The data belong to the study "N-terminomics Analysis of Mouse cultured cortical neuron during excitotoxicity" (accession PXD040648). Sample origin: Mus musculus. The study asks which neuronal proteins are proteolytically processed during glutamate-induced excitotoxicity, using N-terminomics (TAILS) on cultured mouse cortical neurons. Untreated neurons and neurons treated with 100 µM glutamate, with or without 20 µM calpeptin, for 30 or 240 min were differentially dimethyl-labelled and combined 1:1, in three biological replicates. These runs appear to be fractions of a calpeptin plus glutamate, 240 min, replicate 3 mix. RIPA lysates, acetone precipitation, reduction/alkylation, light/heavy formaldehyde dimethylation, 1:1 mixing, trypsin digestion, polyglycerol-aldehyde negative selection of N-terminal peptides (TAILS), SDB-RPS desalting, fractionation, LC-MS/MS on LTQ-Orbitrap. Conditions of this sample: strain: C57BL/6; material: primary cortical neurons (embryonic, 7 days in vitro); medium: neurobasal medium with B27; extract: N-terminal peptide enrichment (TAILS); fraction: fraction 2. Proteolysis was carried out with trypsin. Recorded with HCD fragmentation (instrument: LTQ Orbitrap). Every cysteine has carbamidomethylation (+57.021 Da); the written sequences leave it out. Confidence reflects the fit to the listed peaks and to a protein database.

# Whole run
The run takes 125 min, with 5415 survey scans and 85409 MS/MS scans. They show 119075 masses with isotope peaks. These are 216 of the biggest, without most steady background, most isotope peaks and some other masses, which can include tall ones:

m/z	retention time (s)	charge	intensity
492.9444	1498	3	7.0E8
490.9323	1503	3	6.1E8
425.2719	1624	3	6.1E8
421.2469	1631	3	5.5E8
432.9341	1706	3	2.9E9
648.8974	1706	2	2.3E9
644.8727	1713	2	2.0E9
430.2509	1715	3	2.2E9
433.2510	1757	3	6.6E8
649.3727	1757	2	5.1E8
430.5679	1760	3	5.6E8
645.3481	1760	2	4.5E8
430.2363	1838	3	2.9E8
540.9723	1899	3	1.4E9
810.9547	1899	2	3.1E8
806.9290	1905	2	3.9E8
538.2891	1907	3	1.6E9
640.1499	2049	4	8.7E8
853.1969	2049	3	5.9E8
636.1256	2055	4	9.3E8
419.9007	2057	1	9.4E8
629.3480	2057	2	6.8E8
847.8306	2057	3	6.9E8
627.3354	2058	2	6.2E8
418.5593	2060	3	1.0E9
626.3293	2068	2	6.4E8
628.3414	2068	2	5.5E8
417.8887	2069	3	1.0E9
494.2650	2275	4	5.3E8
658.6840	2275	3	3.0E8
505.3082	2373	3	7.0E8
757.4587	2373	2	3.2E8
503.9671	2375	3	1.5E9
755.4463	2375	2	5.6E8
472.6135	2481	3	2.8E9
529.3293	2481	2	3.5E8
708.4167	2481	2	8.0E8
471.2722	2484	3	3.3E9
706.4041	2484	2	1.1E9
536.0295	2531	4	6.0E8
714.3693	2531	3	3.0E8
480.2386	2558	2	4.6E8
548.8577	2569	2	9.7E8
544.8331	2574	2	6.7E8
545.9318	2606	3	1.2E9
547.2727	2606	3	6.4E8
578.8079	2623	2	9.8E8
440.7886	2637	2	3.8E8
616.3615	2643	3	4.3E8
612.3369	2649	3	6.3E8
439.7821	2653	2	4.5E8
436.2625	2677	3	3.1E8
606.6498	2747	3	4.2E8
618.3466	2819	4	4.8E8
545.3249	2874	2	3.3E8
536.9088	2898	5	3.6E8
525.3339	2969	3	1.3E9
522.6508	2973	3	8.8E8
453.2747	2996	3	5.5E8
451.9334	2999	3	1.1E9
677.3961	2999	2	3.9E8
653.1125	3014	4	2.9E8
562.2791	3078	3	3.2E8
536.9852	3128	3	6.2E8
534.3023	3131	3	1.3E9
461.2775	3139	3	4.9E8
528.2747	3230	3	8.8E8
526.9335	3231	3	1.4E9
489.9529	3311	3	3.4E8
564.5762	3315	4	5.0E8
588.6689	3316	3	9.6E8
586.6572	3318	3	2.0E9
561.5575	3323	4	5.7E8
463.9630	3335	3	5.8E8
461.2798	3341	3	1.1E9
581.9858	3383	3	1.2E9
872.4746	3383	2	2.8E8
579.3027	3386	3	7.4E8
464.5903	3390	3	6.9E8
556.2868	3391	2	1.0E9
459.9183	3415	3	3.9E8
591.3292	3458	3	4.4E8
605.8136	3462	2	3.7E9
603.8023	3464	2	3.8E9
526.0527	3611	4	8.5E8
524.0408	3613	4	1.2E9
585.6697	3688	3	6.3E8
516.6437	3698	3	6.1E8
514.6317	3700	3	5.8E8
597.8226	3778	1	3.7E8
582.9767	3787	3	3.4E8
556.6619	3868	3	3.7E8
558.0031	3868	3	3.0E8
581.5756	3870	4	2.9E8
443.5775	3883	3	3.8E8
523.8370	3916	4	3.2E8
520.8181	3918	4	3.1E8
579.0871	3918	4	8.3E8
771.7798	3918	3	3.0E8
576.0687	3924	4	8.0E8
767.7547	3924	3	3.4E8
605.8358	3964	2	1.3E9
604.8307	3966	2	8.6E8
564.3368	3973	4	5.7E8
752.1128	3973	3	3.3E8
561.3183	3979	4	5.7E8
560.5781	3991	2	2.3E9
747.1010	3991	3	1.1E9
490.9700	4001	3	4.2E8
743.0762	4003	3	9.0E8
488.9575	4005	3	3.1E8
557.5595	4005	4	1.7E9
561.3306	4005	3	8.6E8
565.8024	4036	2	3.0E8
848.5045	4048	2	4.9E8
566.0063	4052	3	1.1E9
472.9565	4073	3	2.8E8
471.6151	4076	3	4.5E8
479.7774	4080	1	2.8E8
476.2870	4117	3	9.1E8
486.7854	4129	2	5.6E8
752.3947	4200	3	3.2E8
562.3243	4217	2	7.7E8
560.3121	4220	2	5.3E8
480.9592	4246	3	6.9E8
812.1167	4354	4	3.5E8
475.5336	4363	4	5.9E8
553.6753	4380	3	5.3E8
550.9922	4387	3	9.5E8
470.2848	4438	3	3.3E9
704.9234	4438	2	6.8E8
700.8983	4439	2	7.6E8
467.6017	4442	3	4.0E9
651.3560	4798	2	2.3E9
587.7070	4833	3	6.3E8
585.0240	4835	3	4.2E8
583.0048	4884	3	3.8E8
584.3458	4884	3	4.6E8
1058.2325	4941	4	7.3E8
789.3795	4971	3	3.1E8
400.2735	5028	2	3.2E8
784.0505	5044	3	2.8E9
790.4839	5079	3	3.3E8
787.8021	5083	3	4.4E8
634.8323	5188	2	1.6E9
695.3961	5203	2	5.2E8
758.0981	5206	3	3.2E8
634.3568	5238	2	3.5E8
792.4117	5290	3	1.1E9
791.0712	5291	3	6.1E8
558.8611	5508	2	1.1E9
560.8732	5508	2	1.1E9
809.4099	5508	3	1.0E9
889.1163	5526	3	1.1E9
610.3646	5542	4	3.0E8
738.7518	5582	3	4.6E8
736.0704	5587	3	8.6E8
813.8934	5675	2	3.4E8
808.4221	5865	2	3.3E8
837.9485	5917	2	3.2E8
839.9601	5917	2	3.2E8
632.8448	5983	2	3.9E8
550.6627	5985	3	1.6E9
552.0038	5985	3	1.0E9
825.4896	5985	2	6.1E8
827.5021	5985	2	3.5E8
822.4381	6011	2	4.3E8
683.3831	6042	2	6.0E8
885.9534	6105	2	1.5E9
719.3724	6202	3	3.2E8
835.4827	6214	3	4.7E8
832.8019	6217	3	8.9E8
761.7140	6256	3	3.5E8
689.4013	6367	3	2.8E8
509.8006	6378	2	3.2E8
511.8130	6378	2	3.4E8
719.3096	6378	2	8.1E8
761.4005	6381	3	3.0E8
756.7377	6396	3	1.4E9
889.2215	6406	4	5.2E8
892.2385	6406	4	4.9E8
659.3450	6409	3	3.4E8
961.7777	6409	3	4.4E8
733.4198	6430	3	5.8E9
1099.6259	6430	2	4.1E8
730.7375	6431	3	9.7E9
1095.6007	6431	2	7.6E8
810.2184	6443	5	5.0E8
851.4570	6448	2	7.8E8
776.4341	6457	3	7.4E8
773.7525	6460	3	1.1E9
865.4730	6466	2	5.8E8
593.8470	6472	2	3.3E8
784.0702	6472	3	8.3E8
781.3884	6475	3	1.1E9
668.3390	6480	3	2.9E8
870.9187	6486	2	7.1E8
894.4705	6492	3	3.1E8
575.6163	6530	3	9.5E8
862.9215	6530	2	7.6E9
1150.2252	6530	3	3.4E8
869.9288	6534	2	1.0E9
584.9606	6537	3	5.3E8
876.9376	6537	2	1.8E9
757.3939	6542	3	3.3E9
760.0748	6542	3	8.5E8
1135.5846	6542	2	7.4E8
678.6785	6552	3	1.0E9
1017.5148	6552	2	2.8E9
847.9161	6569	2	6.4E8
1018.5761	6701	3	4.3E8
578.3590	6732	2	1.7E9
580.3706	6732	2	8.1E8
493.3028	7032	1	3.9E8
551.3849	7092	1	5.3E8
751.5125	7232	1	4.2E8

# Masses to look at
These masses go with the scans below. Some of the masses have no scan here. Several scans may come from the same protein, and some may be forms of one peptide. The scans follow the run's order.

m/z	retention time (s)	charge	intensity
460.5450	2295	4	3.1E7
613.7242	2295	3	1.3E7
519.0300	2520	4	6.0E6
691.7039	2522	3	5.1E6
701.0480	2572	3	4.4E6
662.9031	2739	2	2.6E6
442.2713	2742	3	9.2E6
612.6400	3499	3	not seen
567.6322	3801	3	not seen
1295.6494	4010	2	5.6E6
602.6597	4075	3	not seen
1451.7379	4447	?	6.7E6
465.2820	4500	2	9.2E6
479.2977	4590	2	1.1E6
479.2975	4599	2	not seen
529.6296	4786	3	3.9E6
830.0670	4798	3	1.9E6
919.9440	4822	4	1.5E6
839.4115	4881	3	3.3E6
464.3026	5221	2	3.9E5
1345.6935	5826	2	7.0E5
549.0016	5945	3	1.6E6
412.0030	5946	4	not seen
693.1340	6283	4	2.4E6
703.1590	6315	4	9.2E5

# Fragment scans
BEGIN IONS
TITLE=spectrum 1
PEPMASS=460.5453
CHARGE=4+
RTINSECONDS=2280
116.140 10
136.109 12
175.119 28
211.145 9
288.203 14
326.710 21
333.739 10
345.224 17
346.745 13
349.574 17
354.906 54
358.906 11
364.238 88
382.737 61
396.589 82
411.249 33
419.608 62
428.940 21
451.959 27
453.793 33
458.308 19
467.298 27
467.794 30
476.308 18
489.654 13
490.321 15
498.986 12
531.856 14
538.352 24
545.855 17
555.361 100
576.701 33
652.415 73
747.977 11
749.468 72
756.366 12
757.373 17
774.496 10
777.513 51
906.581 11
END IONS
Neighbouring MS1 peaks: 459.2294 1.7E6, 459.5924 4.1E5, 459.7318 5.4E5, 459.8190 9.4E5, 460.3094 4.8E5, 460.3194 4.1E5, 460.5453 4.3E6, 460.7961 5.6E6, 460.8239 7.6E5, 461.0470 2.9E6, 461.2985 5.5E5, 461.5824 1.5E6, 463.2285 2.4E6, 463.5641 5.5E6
Assignments: 175.119 -> y1; 211.145 -> int. PI; 288.203 -> b5-NH3 2+; 326.710 -> y6 2+; 345.224 -> y3; 364.238 -> b10 3+; 382.737 -> b7 2+; 396.589 -> b11 3+; 411.249 -> b8 2+; 428.940 -> b12 3+; 458.308 -> y4; 467.794 -> b9 2+; 498.986 -> b14 3+; 538.352 -> y10 2+; 545.855 -> b10 2+; 555.361 -> y5; 652.415 -> y6; 747.977 -> b14 2+; 749.468 -> y7
Likeliest peptide: (me2)-PPK(me2)K(me2)GGDGIK(me2)PPPIIGR
Est. probability: 90%

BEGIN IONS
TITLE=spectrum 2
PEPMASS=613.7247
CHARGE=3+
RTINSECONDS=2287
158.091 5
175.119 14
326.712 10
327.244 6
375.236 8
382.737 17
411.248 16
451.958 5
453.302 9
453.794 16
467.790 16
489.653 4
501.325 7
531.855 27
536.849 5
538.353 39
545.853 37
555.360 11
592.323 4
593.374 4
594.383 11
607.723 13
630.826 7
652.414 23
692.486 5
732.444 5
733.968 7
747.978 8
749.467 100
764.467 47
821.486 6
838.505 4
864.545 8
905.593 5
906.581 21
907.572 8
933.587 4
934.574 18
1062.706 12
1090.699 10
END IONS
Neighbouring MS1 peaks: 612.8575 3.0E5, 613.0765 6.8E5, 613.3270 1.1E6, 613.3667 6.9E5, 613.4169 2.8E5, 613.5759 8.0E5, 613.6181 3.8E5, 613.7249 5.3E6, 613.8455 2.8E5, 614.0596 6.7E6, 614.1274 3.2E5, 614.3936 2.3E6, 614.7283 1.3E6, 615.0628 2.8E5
The same neutral mass as scan 1, at another charge and at about the same time. Recurring here: that scan's b10 2+, b14 2+, y1, y5, y6, y6 2+, y7 and y10 2+.
Assignments: 158.091 -> y1-NH3; 175.119 -> y1; 326.712 -> y6 2+; 375.236 -> y7 2+; 382.737 -> b7 2+; 411.248 -> b8 2+; 453.302 -> y8 2+; 467.790 -> b9 2+; 501.325 -> y9-NH3 2+; 536.849 -> b10-H2O 2+; 538.353 -> y10 2+; 545.853 -> b10 2+; 555.360 -> y5; 594.383 -> b11 2+; 607.723 -> prec-H2O 3+; 652.414 -> y6; 732.444 -> y7-NH3; 747.978 -> b14 2+; 749.467 -> y7; 764.467 -> b7; 821.486 -> b8; 905.593 -> y8; 906.581 -> a9; 934.574 -> b9; 1062.706 -> a10; 1090.699 -> b10
Likeliest peptide: (me2)-PPK(me2)K(me2)GGDGIK(me2)PPPIIGR
Est. probability: 90%

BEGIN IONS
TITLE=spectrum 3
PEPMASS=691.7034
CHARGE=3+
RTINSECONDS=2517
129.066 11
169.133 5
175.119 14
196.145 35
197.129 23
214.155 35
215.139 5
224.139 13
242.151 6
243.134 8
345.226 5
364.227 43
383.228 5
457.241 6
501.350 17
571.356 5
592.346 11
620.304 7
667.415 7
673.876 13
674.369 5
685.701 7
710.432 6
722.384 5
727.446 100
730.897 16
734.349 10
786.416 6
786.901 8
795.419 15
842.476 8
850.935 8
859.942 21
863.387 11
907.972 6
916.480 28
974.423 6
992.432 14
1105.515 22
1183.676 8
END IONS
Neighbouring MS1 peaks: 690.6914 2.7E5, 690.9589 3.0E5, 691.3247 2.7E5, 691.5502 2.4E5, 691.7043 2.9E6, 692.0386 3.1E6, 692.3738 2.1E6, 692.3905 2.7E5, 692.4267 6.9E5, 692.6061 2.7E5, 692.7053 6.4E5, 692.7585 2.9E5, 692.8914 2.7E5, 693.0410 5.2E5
Assignments: 175.119 -> y1; 214.155 -> a2; 215.139 -> int. LE-CO; 224.139 -> b2-H2O; 242.151 -> b2; 243.134 -> int. LE; 345.226 -> y3; 364.227 -> y6 2+; 383.228 -> int. PEK(me2); 457.241 -> int. GQK(me2)D; 501.350 -> y4; 592.346 -> y10 2+; 673.876 -> y11 2+; 685.701 -> prec-H2O 3+; 722.384 -> y12-NH3 2+; 727.446 -> y6; 730.897 -> y12 2+; 786.416 -> y13-H2O 2+; 786.901 -> y13-NH3 2+; 795.419 -> y13 2+; 842.476 -> y7; 850.935 -> y14-H2O 2+; 859.942 -> y14 2+; 907.972 -> y15-NH3 2+; 916.480 -> y15 2+; 1183.676 -> y10
Likeliest peptide: QILEENYGQK(me2)DPEK(me2)VAR
Est. probability: 85%

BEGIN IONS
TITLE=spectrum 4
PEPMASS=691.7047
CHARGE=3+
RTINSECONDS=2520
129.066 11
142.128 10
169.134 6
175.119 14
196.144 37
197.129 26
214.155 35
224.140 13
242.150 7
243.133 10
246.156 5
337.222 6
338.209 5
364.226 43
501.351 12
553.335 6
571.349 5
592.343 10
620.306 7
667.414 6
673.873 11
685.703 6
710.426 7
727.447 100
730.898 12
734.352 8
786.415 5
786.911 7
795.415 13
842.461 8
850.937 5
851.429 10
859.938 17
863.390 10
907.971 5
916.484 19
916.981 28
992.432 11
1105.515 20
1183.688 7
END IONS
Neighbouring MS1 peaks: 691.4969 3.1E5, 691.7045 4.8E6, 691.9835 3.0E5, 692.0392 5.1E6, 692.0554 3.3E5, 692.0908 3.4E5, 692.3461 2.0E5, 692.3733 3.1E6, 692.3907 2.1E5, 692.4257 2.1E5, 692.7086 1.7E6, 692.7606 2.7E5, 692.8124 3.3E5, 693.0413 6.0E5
The same precursor as scan 3 and at about the same time. Shared peaks include scan 3's y6 2+, y10, y10 2+, y11 2+, y12 2+, y13 2+, y14 2+ and y15 2+.
Assignments: 175.119 -> y1; 214.155 -> a2; 224.140 -> b2-H2O; 242.150 -> b2; 243.133 -> int. LE; 246.156 -> y2; 337.222 -> b3-H2O; 338.209 -> b3-NH3; 364.226 -> y6 2+; 501.351 -> y4; 553.335 -> int. PEK(me2)VA; 592.343 -> y10 2+; 673.873 -> y11 2+; 685.703 -> prec-H2O 3+; 710.426 -> y6-NH3; 727.447 -> y6; 730.898 -> y12 2+; 786.415 -> y13-H2O 2+; 786.911 -> y13-NH3 2+; 795.415 -> y13 2+; 850.937 -> y14-H2O 2+; 851.429 -> y14-NH3 2+; 859.938 -> y14 2+; 907.971 -> y15-NH3 2+; 916.484 -> y15 2+; 916.981 -> y15 2+ iso1; 1183.688 -> y10
Likeliest peptide: QILEENYGQK(me2)DPEK(me2)VAR
Est. probability: 85%

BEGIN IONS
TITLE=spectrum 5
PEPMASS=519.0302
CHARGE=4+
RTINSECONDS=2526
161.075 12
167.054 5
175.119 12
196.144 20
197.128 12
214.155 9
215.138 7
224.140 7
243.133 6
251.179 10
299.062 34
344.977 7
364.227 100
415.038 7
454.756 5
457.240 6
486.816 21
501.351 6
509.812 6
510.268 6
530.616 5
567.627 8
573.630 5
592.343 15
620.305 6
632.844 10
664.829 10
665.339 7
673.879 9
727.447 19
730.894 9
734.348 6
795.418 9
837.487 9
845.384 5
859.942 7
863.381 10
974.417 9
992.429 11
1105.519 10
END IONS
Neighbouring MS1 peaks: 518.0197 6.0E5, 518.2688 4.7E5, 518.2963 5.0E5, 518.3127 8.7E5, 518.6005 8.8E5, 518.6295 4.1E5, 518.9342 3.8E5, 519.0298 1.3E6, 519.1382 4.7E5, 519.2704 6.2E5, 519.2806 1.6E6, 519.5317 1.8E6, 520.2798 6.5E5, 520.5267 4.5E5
Same neutral mass as scan 4, in a different charge state and at about the same time. The peaks in common include that scan's y4, y6, y6 2+, y10 2+, y11 2+, y12 2+, y13 2+ and y14 2+.
Assignments: 175.119 -> y1; 214.155 -> a2; 215.138 -> int. LE-CO; 224.140 -> b2-H2O; 243.133 -> int. LE; 251.179 -> y4 2+; 364.227 -> y6 2+; 457.240 -> int. GQK(me2)D; 501.351 -> y4; 530.616 -> y13 3+; 573.630 -> y14 3+; 592.343 -> y10 2+; 664.829 -> b11-H2O 2+; 673.879 -> y11 2+; 727.447 -> y6; 730.894 -> y12 2+; 795.418 -> y13 2+; 859.942 -> y14 2+
Likeliest peptide: QILEENYGQK(me2)DPEK(me2)VAR
Est. probability: 85%

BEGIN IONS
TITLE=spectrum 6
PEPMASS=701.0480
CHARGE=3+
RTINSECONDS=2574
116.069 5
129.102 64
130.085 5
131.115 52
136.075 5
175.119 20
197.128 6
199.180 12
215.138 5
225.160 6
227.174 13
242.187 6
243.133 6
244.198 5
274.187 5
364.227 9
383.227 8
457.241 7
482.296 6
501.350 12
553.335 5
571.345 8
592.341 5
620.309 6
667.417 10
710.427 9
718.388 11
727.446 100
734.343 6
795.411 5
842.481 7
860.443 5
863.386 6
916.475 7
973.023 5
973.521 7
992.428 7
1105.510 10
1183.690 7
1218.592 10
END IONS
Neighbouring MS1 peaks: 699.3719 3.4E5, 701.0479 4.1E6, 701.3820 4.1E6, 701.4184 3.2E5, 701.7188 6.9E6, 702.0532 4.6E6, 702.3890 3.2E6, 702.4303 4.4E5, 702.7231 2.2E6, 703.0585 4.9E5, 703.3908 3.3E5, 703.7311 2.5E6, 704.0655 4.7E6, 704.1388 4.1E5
Compared with scan 4, the neutral mass is about 28.03 Da heavier. The peaks in common include that scan's y1, y4, y6, y6 2+, y10, y10 2+, y13 2+ and y15 2+.
Assignments: 129.102 -> a1; 136.075 -> immonium Y; 175.119 -> y1; 199.180 -> int. IL-CO; 215.138 -> int. LE-CO; 227.174 -> int. IL; 242.187 -> a2; 243.133 -> int. LE; 364.227 -> y6 2+; 383.227 -> int. PEK(me2); 457.241 -> int. GQK(me2)D; 482.296 -> int. PEK(me2)V; 501.350 -> y4; 553.335 -> int. PEK(me2)VA; 592.341 -> y10 2+; 710.427 -> y6-NH3; 727.446 -> y6; 795.411 -> y13 2+; 842.481 -> y7; 916.475 -> y15 2+; 973.023 -> y16 2+; 973.521 -> y16 2+ iso1; 1183.690 -> y10
Likeliest peptide: (me2)-QILEENYGQK(me2)DPEK(me2)VAR
Est. probability: 90%

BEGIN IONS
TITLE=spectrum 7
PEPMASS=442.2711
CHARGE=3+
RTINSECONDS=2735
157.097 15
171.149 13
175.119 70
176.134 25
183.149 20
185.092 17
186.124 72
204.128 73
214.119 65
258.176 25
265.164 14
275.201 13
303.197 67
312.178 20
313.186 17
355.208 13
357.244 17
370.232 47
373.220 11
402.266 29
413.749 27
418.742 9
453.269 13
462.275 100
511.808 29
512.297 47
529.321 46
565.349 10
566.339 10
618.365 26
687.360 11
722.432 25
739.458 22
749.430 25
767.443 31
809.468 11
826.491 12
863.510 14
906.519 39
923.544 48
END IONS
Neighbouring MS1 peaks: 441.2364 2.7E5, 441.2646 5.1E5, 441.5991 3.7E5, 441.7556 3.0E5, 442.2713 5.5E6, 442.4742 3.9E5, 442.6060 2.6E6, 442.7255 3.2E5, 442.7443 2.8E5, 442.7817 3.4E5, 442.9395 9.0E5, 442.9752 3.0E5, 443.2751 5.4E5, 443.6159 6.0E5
Assignments: 157.097 -> int. PS-CO; 175.119 -> y1; 176.134 -> a2; 185.092 -> int. PS; 186.124 -> int. NV-CO; 204.128 -> b2; 214.119 -> int. NV; 265.164 -> y4 2+; 275.201 -> a3; 303.197 -> b3; 313.186 -> int. NVV; 355.208 -> int. PTR; 370.232 -> y6 2+; 402.266 -> b4; 413.749 -> y7 2+; 453.269 -> y8-H2O 2+; 462.275 -> y8 2+; 511.808 -> y9 2+; 512.297 -> y4-NH3; 529.321 -> y4; 565.349 -> int. PLPTR; 618.365 -> y11 2+; 722.432 -> y6-NH3; 739.458 -> y6; 809.468 -> y7-NH3; 826.491 -> y7; 906.519 -> y8-NH3; 923.544 -> y8
Likeliest peptide: (me2+4)-GNVVPSPLPTRR
Est. probability: 90%

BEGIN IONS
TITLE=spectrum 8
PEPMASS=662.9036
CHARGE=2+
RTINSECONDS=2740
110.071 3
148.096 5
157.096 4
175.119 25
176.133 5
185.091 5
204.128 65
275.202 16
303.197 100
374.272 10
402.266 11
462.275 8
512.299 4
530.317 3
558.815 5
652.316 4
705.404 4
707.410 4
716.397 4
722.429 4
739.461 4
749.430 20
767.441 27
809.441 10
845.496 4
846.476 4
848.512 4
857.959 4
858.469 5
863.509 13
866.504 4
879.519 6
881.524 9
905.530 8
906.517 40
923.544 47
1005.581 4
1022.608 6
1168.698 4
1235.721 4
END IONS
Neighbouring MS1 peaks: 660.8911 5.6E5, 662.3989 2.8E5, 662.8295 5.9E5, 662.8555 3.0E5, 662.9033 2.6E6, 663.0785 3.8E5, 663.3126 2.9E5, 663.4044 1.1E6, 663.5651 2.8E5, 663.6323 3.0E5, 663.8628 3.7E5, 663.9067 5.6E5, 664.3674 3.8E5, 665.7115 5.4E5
Same neutral mass as scan 7, at another charge and at about the same time. Recurring here: scan 7's b2, b3, b4, y1, y6, y8 and y8 2+.
Assignments: 157.096 -> int. PS-CO; 175.119 -> y1; 176.133 -> a2; 185.091 -> int. PS; 204.128 -> b2; 275.202 -> a3; 303.197 -> b3; 374.272 -> a4; 402.266 -> b4; 462.275 -> y8 2+; 512.299 -> y4-NH3; 722.429 -> y6-NH3; 739.461 -> y6; 905.530 -> y8-H2O; 906.517 -> y8-NH3; 923.544 -> y8; 1005.581 -> y9-NH3; 1022.608 -> y9; 1235.721 -> y11
Likeliest peptide: (me2+4)-GNVVPSPLPTRR
Est. probability: 90%

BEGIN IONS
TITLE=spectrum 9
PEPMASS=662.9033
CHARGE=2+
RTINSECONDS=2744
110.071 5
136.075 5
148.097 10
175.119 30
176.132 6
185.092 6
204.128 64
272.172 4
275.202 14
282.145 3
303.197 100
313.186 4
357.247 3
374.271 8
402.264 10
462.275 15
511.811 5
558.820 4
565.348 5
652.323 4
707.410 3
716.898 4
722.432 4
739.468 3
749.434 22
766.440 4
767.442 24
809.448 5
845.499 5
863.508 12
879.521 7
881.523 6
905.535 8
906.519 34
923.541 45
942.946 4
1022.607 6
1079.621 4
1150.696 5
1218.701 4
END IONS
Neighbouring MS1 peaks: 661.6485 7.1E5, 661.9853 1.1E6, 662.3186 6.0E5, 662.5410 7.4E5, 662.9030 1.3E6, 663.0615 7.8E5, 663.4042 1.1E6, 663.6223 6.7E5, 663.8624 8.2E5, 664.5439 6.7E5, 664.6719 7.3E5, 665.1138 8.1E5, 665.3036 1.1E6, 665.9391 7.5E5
Assignments: 175.119 -> y1; 176.132 -> a2; 185.092 -> int. PS; 204.128 -> b2; 275.202 -> a3; 282.145 -> int. PSP; 303.197 -> b3; 313.186 -> int. NVV; 374.271 -> a4; 402.264 -> b4; 462.275 -> y8 2+; 511.811 -> y9 2+; 565.348 -> int. PLPTR; 722.432 -> y6-NH3; 905.535 -> y8-H2O; 906.519 -> y8-NH3; 923.541 -> y8; 1022.607 -> y9; 1150.696 -> b11; 1218.701 -> y11-NH3
Likeliest peptide: (me2+4)-GNVVPSPLPTRR
Est. probability: 40%

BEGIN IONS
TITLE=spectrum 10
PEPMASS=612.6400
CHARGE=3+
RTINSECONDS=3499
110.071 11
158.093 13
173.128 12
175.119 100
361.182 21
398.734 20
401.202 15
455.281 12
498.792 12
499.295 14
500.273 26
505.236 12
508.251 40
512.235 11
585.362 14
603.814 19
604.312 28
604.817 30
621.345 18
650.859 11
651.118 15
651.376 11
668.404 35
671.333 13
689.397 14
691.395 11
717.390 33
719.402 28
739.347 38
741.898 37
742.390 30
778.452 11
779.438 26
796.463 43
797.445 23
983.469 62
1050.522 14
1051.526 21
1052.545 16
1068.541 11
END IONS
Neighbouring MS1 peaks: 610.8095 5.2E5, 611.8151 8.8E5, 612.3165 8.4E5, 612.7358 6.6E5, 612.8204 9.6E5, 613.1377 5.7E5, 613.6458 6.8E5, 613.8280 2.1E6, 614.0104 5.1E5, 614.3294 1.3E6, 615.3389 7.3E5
Assignments: 110.071 -> immonium H; 158.093 -> y1-NH3; 175.119 -> y1; 505.236 -> y5; 739.347 -> y7; 983.469 -> y9
Likeliest peptide: (me2)-AEPTQNALPFPHSAGDR
Est. probability: 40%

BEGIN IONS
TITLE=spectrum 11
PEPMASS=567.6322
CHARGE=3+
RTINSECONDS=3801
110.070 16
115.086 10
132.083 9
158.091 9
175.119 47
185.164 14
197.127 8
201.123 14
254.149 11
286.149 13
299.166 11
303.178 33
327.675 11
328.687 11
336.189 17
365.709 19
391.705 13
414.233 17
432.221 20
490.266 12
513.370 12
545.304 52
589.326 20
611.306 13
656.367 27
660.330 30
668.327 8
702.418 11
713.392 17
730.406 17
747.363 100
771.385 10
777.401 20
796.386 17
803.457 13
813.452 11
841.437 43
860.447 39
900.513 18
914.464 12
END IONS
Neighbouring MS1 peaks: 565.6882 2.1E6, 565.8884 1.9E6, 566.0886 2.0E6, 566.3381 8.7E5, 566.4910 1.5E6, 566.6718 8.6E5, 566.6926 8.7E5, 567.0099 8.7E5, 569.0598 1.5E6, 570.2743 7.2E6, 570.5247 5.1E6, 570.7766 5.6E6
Assignments: 115.086 -> a1; 158.091 -> y1-NH3; 175.119 -> y1; 201.123 -> int. LS; 286.149 -> y2-NH3; 303.178 -> y2; 328.687 -> b5 2+; 414.233 -> b3; 432.221 -> y3; 545.304 -> y4; 656.367 -> b5; 660.330 -> y5; 713.392 -> b6; 747.363 -> y6; 771.385 -> y13-NH3 2+; 841.437 -> b7; 860.447 -> y7
Likeliest peptide: (me2)-NK(me2)DLEGQLSDLEQR
Est. probability: 90%

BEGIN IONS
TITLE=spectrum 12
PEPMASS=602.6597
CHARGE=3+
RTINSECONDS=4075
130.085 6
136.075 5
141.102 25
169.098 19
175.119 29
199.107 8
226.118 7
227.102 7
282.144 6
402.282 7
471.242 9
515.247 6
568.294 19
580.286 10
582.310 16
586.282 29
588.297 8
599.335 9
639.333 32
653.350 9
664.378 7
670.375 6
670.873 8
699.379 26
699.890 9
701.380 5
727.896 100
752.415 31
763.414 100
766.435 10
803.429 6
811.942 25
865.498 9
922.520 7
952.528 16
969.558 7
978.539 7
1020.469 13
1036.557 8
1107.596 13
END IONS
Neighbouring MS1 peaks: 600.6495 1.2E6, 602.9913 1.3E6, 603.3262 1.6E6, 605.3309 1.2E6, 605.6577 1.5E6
Assignments: 175.119 -> y1; 515.247 -> b5; 568.294 -> y6; 586.282 -> b6; 639.333 -> y7; 699.379 -> b7; 752.415 -> y8; 865.498 -> y9; 922.520 -> y10; 1036.557 -> y11; 1107.596 -> y12
Likeliest peptide: (me2)-VDSANALANGLIAGGHAAR
Est. probability: 90%

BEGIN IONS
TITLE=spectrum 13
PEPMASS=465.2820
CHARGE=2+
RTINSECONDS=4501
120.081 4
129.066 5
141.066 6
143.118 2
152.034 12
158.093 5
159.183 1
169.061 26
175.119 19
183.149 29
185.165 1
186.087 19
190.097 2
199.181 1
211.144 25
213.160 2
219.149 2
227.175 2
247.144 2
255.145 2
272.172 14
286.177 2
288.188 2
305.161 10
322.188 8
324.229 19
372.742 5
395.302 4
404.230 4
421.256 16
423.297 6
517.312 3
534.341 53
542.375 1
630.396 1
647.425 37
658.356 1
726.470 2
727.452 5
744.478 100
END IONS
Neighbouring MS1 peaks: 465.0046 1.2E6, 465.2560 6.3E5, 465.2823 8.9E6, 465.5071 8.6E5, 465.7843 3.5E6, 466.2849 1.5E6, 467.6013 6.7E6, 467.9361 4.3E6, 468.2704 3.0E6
Assignments: 120.081 -> immonium F; 158.093 -> a2; 169.061 -> b2-NH3; 175.119 -> y1; 183.149 -> int. PL-CO; 185.165 -> int. LV-CO; 186.087 -> b2; 199.181 -> int. LL-CO; 211.144 -> int. PL; 213.160 -> int. LV; 219.149 -> int. VF-CO; 227.175 -> int. LL; 247.144 -> int. VF; 255.145 -> a3; 305.161 -> y2-NH3; 322.188 -> y2; 324.229 -> int. PLL; 372.742 -> y6 2+; 404.230 -> y3-NH3; 421.256 -> y3; 423.297 -> int. PLLV; 517.312 -> y4-NH3; 534.341 -> y4; 630.396 -> y5-NH3; 647.425 -> y5; 727.452 -> y6-NH3; 744.478 -> y6
Likeliest peptide: GQPLLVFR
Est. probability: 99%

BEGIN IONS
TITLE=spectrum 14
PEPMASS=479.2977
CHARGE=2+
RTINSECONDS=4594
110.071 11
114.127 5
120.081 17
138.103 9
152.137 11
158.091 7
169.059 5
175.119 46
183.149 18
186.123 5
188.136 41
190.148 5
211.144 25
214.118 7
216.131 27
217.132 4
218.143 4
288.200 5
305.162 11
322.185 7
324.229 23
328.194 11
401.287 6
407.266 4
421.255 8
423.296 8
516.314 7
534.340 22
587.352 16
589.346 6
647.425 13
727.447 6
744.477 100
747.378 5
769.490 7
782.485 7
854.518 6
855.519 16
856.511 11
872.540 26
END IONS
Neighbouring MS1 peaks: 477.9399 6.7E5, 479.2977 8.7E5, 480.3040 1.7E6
Compared with scan 13, the neutral mass is about 28.03 Da heavier. The peaks in common include that scan's y1, y2, y3, y4, y5 and y6. Shifted by that mass: scan 13's b2 to 214.118.
Assignments: 120.081 -> immonium F; 158.091 -> y1-NH3; 175.119 -> y1; 183.149 -> int. PL-CO; 186.123 -> a2; 211.144 -> int. PL; 214.118 -> b2; 305.162 -> y2-NH3; 322.185 -> y2; 324.229 -> int. PLL; 421.255 -> y3; 423.296 -> int. PLLV; 534.340 -> y4; 647.425 -> y5; 727.447 -> y6-NH3; 744.477 -> y6; 872.540 -> y7
Likeliest peptide: (me2)-GQPLLVFR
Est. probability: 90%

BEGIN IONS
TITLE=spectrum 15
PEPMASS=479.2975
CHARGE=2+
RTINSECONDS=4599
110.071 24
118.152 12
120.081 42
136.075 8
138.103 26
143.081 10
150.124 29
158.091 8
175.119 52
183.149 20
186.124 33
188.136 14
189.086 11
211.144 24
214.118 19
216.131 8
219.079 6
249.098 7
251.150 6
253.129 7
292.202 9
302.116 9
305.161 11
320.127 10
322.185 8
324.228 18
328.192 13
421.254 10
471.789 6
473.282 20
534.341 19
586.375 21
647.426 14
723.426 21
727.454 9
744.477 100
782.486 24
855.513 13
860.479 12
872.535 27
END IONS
The same precursor as scan 14 and at about the same time. The peaks in common include scan 14's b2, y1, y2, y3, y4, y5, y6 and y7.
Assignments: 120.081 -> immonium F; 158.091 -> y1-NH3; 175.119 -> y1; 183.149 -> int. PL-CO; 186.124 -> a2; 211.144 -> int. PL; 214.118 -> b2; 305.161 -> y2-NH3; 322.185 -> y2; 324.228 -> int. PLL; 421.254 -> y3; 534.341 -> y4; 647.426 -> y5; 727.454 -> y6-NH3; 744.477 -> y6; 855.513 -> y7-NH3; 872.535 -> y7
Likeliest peptide: (me2)-GQPLLVFR
Est. probability: 90%

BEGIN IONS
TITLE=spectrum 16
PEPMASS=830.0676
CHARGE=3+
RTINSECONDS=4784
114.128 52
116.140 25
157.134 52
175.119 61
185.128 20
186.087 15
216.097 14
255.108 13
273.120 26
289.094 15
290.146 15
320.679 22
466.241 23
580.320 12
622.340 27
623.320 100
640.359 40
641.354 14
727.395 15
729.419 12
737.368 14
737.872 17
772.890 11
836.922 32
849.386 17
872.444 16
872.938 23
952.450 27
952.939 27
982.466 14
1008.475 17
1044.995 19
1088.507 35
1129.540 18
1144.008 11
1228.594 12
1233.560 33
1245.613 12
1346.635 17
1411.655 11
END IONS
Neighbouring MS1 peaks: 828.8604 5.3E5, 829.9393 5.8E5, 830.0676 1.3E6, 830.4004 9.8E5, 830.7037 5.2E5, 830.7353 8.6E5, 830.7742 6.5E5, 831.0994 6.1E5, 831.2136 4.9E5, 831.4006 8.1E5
Assignments: 157.134 -> a2; 175.119 -> y1; 185.128 -> b2; 186.087 -> int. GQ; 216.097 -> int. QS; 273.120 -> y2-NH3; 289.094 -> int. QC; 290.146 -> y2; 320.679 -> y5 2+; 466.241 -> int. PPRD; 622.340 -> y5-H2O; 623.320 -> y10 2+; 640.359 -> y5; 737.368 -> y12 2+; 737.872 -> y12 2+ iso1; 772.890 -> y13 2+; 836.922 -> y15 2+; 872.444 -> y16 2+; 872.938 -> y16 2+ iso1; 952.450 -> y17 2+; 982.466 -> y8-NH3; 1044.995 -> y19 2+; 1088.507 -> y20 2+; 1129.540 -> y9-NH3; 1144.008 -> y21-NH3 2+; 1228.594 -> y10-NH3; 1245.613 -> y10
Likeliest peptide: ALQSGQCAGAALDVFTEEPPRDR
Est. probability: 99%

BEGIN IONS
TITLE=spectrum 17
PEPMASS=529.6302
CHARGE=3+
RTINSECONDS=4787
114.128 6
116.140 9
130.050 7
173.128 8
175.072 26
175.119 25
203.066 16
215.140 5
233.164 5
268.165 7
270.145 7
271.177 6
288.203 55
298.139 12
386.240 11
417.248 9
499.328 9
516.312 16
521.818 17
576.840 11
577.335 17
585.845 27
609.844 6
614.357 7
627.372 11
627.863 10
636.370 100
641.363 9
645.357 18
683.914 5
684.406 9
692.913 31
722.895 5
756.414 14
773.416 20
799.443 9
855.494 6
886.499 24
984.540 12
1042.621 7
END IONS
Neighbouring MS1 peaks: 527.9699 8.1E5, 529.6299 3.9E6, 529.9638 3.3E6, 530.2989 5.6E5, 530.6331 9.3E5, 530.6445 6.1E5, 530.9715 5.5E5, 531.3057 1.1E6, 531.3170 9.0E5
Assignments: 175.072 -> a2; 175.119 -> y1; 203.066 -> b2; 215.140 -> int. LT; 271.177 -> y2-NH3; 288.203 -> y2; 298.139 -> b3-H2O; 386.240 -> int. TQK(me2); 417.248 -> y3; 499.328 -> int. LTQK(me2); 516.312 -> y4; 521.818 -> y8 2+; 576.840 -> y9-H2O 2+; 577.335 -> y9-NH3 2+; 585.845 -> y9 2+; 627.863 -> y10-NH3 2+; 636.370 -> y10 2+; 645.357 -> y5; 692.913 -> y11 2+; 773.416 -> y6; 886.499 -> y7; 1042.621 -> y8
Likeliest peptide: DSLTQK(me2)LQEVEIR
Est. probability: 90%

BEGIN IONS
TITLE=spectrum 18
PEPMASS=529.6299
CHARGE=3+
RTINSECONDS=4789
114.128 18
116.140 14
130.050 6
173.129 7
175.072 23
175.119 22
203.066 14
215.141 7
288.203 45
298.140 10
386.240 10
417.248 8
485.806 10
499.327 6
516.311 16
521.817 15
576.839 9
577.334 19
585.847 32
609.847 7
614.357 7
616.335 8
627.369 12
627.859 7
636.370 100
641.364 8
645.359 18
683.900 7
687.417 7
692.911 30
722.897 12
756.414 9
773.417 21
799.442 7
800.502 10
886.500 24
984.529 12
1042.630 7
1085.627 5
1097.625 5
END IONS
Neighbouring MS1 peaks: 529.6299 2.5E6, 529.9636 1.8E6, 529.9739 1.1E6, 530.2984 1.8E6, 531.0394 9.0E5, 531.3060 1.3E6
The same precursor as scan 17 and at about the same time. Shared peaks include scan 17's y5, y6, y7, y8, y8 2+, y9 2+, y10 2+ and y11 2+.
Assignments: 175.072 -> a2; 175.119 -> y1; 203.066 -> b2; 215.141 -> int. LT; 288.203 -> y2; 298.140 -> b3-H2O; 386.240 -> int. TQK(me2); 417.248 -> y3; 499.327 -> int. LTQK(me2); 516.311 -> y4; 521.817 -> y8 2+; 576.839 -> y9-H2O 2+; 577.334 -> y9-NH3 2+; 585.847 -> y9 2+; 627.369 -> y10-H2O 2+; 627.859 -> y10-NH3 2+; 636.370 -> y10 2+; 645.359 -> y5; 683.900 -> y11-H2O 2+; 692.911 -> y11 2+; 773.417 -> y6; 886.500 -> y7; 1042.630 -> y8
Likeliest peptide: DSLTQK(me2)LQEVEIR
Est. probability: 90%

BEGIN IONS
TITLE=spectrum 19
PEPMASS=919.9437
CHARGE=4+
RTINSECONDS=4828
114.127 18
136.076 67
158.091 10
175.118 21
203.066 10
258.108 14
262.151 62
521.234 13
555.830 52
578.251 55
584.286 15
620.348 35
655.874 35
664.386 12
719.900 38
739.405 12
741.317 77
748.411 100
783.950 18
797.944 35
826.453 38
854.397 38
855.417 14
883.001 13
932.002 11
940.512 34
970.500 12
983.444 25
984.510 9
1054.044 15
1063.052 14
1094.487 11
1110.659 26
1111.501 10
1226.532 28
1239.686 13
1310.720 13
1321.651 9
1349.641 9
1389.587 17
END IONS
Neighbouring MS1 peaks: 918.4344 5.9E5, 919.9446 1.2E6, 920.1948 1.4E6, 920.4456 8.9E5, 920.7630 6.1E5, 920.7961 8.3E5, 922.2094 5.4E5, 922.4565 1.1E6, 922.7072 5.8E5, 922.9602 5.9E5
Assignments: 136.076 -> immonium Y; 158.091 -> y1-NH3; 175.118 -> y1; 203.066 -> int. DS; 258.108 -> int. QE; 262.151 -> y2; 521.234 -> y5; 555.830 -> b10 2+; 578.251 -> y6; 620.348 -> b11 2+; 655.874 -> b12 2+; 719.900 -> b13 2+; 739.405 -> b14-H2O 2+; 741.317 -> y7; 748.411 -> b14 2+; 797.944 -> b15 2+; 826.453 -> b16 2+; 854.397 -> y8; 883.001 -> b17 2+; 932.002 -> b18-NH3 2+; 940.512 -> b18 2+; 983.444 -> y9; 1054.044 -> b21-H2O 2+; 1063.052 -> b21 2+; 1094.487 -> y10-NH3; 1110.659 -> b10; 1111.501 -> y10; 1226.532 -> y11; 1239.686 -> b11; 1310.720 -> b12; 1389.587 -> y12
Likeliest peptide: EIQGK(me2)K(me2)AALDEAQGVGLDSTGYYDQEIYGGSDSR
Est. probability: 75%

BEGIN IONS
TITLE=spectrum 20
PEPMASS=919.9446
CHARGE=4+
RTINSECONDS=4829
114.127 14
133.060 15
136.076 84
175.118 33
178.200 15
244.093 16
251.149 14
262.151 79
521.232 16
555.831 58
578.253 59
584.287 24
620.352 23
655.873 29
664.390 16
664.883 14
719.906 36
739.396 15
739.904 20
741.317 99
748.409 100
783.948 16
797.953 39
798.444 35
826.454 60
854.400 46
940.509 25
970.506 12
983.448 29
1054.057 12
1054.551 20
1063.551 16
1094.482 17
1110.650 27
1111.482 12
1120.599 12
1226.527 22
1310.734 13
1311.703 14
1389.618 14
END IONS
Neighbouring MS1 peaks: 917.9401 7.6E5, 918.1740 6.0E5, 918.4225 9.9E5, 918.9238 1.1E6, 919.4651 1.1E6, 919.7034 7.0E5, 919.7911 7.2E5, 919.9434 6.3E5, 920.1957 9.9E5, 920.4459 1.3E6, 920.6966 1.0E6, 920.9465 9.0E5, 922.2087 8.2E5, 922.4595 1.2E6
Assignments: 136.076 -> immonium Y; 175.118 -> y1; 244.093 -> int. DQ; 262.151 -> y2; 521.232 -> y5; 555.831 -> b10 2+; 578.253 -> y6; 620.352 -> b11 2+; 655.873 -> b12 2+; 719.906 -> b13 2+; 739.396 -> b14-H2O 2+; 739.904 -> b14-NH3 2+; 741.317 -> y7; 748.409 -> b14 2+; 797.953 -> b15 2+; 826.454 -> b16 2+; 854.400 -> y8; 940.509 -> b18 2+; 983.448 -> y9; 1054.057 -> b21-H2O 2+; 1054.551 -> b21-NH3 2+; 1094.482 -> y10-NH3; 1110.650 -> b10; 1226.527 -> y11; 1310.734 -> b12
Likeliest peptide: EIQGK(me2)K(me2)AALDEAQGVGLDSTGYYDQEIYGGSDSR
Est. probability: 75%

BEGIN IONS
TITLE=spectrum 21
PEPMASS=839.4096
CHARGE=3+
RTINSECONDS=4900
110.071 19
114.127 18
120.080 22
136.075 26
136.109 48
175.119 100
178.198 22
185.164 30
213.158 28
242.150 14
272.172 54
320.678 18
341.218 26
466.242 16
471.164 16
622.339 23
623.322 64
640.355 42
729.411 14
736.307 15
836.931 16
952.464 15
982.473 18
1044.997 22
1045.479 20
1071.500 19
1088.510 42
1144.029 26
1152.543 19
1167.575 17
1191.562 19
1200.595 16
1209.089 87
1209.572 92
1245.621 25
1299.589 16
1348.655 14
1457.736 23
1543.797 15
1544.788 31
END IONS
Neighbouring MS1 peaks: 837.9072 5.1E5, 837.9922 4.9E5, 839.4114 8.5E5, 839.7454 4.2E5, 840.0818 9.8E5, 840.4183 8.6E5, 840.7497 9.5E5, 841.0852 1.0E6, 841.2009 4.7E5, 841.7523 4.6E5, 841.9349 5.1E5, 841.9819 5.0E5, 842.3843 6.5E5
Assignments: 120.080 -> immonium F; 175.119 -> y1; 185.164 -> a2; 213.158 -> b2; 242.150 -> int. LQ; 320.678 -> y5 2+; 341.218 -> b3; 466.242 -> int. PPRD; 622.339 -> y5-H2O; 623.322 -> y10 2+; 640.355 -> y5; 836.931 -> y15 2+; 952.464 -> y17 2+; 982.473 -> y8-NH3; 1044.997 -> y19 2+; 1088.510 -> y20 2+; 1144.029 -> y21-NH3 2+; 1152.543 -> y21 2+; 1209.089 -> y22 2+; 1245.621 -> y10; 1544.788 -> y13
Likeliest peptide: (me2)-ALQSGQCAGAALDVFTEEPPRDR
Est. probability: 40%

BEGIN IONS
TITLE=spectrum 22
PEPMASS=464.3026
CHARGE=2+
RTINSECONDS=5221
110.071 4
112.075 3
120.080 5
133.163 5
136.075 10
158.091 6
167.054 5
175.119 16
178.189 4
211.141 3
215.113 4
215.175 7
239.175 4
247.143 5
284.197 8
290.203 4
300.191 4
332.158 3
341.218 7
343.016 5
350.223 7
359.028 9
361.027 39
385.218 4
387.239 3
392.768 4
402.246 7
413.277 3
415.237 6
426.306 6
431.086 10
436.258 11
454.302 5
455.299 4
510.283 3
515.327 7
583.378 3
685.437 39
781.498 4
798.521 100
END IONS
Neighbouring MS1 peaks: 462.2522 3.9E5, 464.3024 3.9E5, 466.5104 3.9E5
Assignments: 158.091 -> y1-NH3; 175.119 -> y1; 215.113 -> y2-NH3; 215.175 -> a2; 284.197 -> int. LGI; 300.191 -> b3; 341.218 -> int. GILG; 385.218 -> y4-NH3; 402.246 -> y4; 413.277 -> b4; 455.299 -> prec-H2O 2+; 515.327 -> y5; 583.378 -> b6; 685.437 -> y7; 781.498 -> y8-NH3; 798.521 -> y8
Likeliest peptide: (me2)-TLGILGLGR
Est. probability: 75%
Alternatives: (me2)-TLGIIGLGR 15%

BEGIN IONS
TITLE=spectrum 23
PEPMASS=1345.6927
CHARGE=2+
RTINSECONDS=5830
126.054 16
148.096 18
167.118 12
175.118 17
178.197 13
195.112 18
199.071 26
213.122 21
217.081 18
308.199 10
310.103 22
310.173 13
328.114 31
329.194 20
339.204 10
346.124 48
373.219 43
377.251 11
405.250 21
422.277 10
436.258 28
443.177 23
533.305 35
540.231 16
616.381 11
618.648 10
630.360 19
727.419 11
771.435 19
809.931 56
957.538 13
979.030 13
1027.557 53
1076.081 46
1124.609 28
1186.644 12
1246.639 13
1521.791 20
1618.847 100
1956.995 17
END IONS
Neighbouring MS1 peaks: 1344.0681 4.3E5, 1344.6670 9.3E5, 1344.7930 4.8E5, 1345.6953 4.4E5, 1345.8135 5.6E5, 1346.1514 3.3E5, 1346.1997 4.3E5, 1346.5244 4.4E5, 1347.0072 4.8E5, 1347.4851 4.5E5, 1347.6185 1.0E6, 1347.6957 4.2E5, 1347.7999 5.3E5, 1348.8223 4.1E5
Assignments: 167.118 -> int. PP-CO; 175.118 -> y1; 195.112 -> int. PP; 199.071 -> b2-H2O; 217.081 -> b2; 308.199 -> int. PPL; 328.114 -> b3-H2O; 339.204 -> int. PLQ; 346.124 -> b3; 373.219 -> y3; 405.250 -> int. PPPL; 436.258 -> int. PPLQ; 443.177 -> b4; 533.305 -> int. PPPLQ; 540.231 -> b5; 630.360 -> int. PPPPLQ; 771.435 -> y7; 809.931 -> y15 2+; 957.538 -> y9; 979.030 -> y18 2+; 1027.557 -> y19 2+; 1076.081 -> y20 2+; 1124.609 -> y21 2+; 1186.644 -> y11; 1521.791 -> y14; 1618.847 -> y15
Likeliest peptide: (ac)-SSEPPPPPLQPPTHQTSVGLLDTPR
Est. probability: 99%

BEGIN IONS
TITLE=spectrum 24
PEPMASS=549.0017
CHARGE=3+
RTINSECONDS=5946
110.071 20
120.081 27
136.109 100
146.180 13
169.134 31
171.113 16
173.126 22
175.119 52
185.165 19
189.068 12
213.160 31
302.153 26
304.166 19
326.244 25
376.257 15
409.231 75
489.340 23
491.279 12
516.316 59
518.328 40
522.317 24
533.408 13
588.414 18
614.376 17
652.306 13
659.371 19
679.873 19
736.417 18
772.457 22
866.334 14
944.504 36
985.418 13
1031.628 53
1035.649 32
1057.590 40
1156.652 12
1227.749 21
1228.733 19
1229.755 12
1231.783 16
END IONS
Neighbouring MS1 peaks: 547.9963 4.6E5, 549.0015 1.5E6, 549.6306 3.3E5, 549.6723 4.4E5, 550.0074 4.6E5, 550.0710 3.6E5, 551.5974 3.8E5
Assignments: 110.071 -> immonium H; 136.109 -> a1; 171.113 -> int. LG; 175.119 -> y1; 185.165 -> int. LV-CO; 213.160 -> int. LV; 326.244 -> int. LVL; 376.257 -> b3; 409.231 -> y3; 489.340 -> b4; 522.317 -> y4; 588.414 -> b5; 659.371 -> y5; 772.457 -> y6; 944.504 -> y8; 1057.590 -> y9; 1156.652 -> y10
Likeliest peptide: (me2+4)-MLVLVLGDLHIPHR
Est. probability: 90%

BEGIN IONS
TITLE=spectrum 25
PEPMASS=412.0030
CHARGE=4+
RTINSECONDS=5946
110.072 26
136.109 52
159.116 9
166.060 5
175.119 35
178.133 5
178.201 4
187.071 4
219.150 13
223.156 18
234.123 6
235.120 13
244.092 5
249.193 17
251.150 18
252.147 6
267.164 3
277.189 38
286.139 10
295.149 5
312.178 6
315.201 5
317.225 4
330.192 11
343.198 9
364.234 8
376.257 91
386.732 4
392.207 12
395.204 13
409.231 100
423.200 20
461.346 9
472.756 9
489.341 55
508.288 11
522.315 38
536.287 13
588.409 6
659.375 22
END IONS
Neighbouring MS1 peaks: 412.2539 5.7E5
Same neutral mass as scan 24, in a different charge state and at about the same time. The peaks in common include that scan's b3, b4, b5, y1, y3, y4 and y5.
Assignments: 110.072 -> immonium H; 136.109 -> a1; 175.119 -> y1; 223.156 -> int. LH-CO; 235.120 -> int. PH; 249.193 -> a2; 251.150 -> int. LH; 277.189 -> b2; 286.139 -> int. LGD; 295.149 -> y2-NH3; 312.178 -> y2; 330.192 -> y5 2+; 364.234 -> int. LHI; 376.257 -> b3; 386.732 -> y6 2+; 392.207 -> y3-NH3; 409.231 -> y3; 423.200 -> int. GDLH; 461.346 -> a4; 472.756 -> y8 2+; 489.341 -> b4; 522.315 -> y4; 588.409 -> b5; 659.375 -> y5
Likeliest peptide: (me2+4)-MLVLVLGDLHIPHR
Est. probability: 90%

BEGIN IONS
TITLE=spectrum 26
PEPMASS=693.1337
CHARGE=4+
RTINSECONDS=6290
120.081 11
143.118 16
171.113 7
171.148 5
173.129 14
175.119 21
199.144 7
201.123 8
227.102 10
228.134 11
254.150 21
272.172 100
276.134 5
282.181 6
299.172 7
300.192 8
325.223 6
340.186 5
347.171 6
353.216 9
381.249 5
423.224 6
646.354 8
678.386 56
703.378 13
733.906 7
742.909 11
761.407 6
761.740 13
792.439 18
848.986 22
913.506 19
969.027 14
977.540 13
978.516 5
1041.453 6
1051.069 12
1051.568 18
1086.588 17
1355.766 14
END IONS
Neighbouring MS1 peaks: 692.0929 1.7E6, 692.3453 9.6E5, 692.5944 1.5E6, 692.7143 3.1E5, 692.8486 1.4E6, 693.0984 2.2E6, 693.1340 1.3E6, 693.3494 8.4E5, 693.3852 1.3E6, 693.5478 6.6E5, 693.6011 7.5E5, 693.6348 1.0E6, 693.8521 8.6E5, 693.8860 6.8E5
Assignments: 120.081 -> immonium F; 143.118 -> a2; 171.113 -> b2; 171.148 -> int. VV-CO; 173.129 -> int. TV-CO; 175.119 -> y1; 199.144 -> int. VV; 201.123 -> int. TV; 227.102 -> int. EP; 228.134 -> int. VQ; 254.150 -> b3-H2O; 276.134 -> int. FQ; 282.181 -> int. TVV-H2O; 299.172 -> int. VQA; 300.192 -> int. TVV; 347.171 -> int. QAF; 353.216 -> b4-H2O; 678.386 -> y11 2+; 703.378 -> y6; 733.906 -> y12-H2O 2+; 742.909 -> y12 2+; 792.439 -> y13 2+; 848.986 -> y14 2+; 913.506 -> y15 2+; 969.027 -> y16-NH3 2+; 977.540 -> y16 2+; 1051.069 -> y17 2+; 1051.568 -> y17 2+ iso1; 1086.588 -> y18 2+; 1355.766 -> y11
Likeliest peptide: GLTVVQAFQELVEPK(me2)K(me2)QDAESLQR
Est. probability: 35%

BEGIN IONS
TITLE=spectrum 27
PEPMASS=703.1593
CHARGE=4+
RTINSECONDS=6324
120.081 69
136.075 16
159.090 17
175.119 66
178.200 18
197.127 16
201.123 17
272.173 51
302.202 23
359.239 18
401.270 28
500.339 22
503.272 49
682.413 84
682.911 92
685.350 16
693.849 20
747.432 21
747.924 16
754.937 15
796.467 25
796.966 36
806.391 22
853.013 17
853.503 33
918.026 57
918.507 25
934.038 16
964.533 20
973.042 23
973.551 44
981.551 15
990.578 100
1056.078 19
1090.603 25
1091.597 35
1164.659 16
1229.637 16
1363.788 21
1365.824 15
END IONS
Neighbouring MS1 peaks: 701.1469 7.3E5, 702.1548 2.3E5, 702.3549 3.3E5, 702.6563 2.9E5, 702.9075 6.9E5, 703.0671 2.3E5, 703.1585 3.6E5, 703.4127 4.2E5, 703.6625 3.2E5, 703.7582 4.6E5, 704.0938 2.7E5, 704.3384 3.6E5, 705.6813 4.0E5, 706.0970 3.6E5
Assignments: none made
Likeliest peptide: none found

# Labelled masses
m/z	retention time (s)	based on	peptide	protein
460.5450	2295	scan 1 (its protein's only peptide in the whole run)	(me2)-PPK(me2)K(me2)GGDGIK(me2)PPPIIGR	Ola1 (rests on one peptide)
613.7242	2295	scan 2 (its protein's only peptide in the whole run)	(me2)-PPK(me2)K(me2)GGDGIK(me2)PPPIIGR	Ola1 (rests on one peptide)
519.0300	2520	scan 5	QILEENYGQK(me2)DPEK(me2)VAR	Fdps
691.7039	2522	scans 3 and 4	QILEENYGQK(me2)DPEK(me2)VAR	Fdps
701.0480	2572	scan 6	(me2)-QILEENYGQK(me2)DPEK(me2)VAR	Fdps
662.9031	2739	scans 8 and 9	(me2+4)-GNVVPSPLPTRR	Carhsp1
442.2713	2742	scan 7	(me2+4)-GNVVPSPLPTRR	Carhsp1
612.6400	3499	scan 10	(me2)-AEPTQNALPFPHSAGDR (only a guess)	Homer1, if the peptide is right
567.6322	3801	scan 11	(me2)-NK(me2)DLEGQLSDLEQR	Homer1
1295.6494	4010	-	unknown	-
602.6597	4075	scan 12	(me2)-VDSANALANGLIAGGHAAR	Sptbn2
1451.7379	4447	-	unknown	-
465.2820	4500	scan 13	GQPLLVFR	Phgdh
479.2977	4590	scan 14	(me2)-GQPLLVFR	Phgdh
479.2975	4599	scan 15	(me2)-GQPLLVFR	Phgdh
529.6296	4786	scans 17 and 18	DSLTQK(me2)LQEVEIR	Homer1
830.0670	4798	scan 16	ALQSGQCAGAALDVFTEEPPRDR	Phgdh
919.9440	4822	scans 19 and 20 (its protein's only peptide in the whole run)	EIQGK(me2)K(me2)AALDEAQGVGLDSTGYYDQEIYGGSDSR (uncertain)	Sf3b1, if the peptide is right (rests on one peptide)
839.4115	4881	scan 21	(me2)-ALQSGQCAGAALDVFTEEPPRDR (only a guess)	Phgdh, if the peptide is right
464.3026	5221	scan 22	(me2)-TLGILGLGR (I or L uncertain)	Phgdh (or a close relative)
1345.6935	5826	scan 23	(ac)-SSEPPPPPLQPPTHQTSVGLLDTPR	Carhsp1
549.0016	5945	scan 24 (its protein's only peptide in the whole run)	(me2+4)-MLVLVLGDLHIPHR	Vps29 (rests on one peptide)
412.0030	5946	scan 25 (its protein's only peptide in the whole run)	(me2+4)-MLVLVLGDLHIPHR	Vps29 (rests on one peptide)
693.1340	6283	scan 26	GLTVVQAFQELVEPK(me2)K(me2)QDAESLQR (only a guess)	Fdps, if the peptide is right
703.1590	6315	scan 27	unknown	-

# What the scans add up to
- Scans 7, 8 and 23: 2 peptides of Calcium-regulated heat stable protein 1 (Carhsp1, Q9CR86). These scans cover residues 2-26 and 37-48 of its 148 residues. Scan 9 may belong here too.
- Scans 11, 17 and 18: 2 peptides of Homer protein homolog 1 (Homer1, Q9Z2Y3). These scans cover residues 297-323 of its 366 residues. Scan 10 may belong here too.
- Scans 13, 14, 15, 16 and 22: 3 peptides of D-3-phosphoglycerate dehydrogenase (Phgdh, Q61753). These scans cover residues 147-155, 248-270 and 462-469 of its 533 residues. 1 of the peptides could also come from a close relative. Scan 21 may belong here too.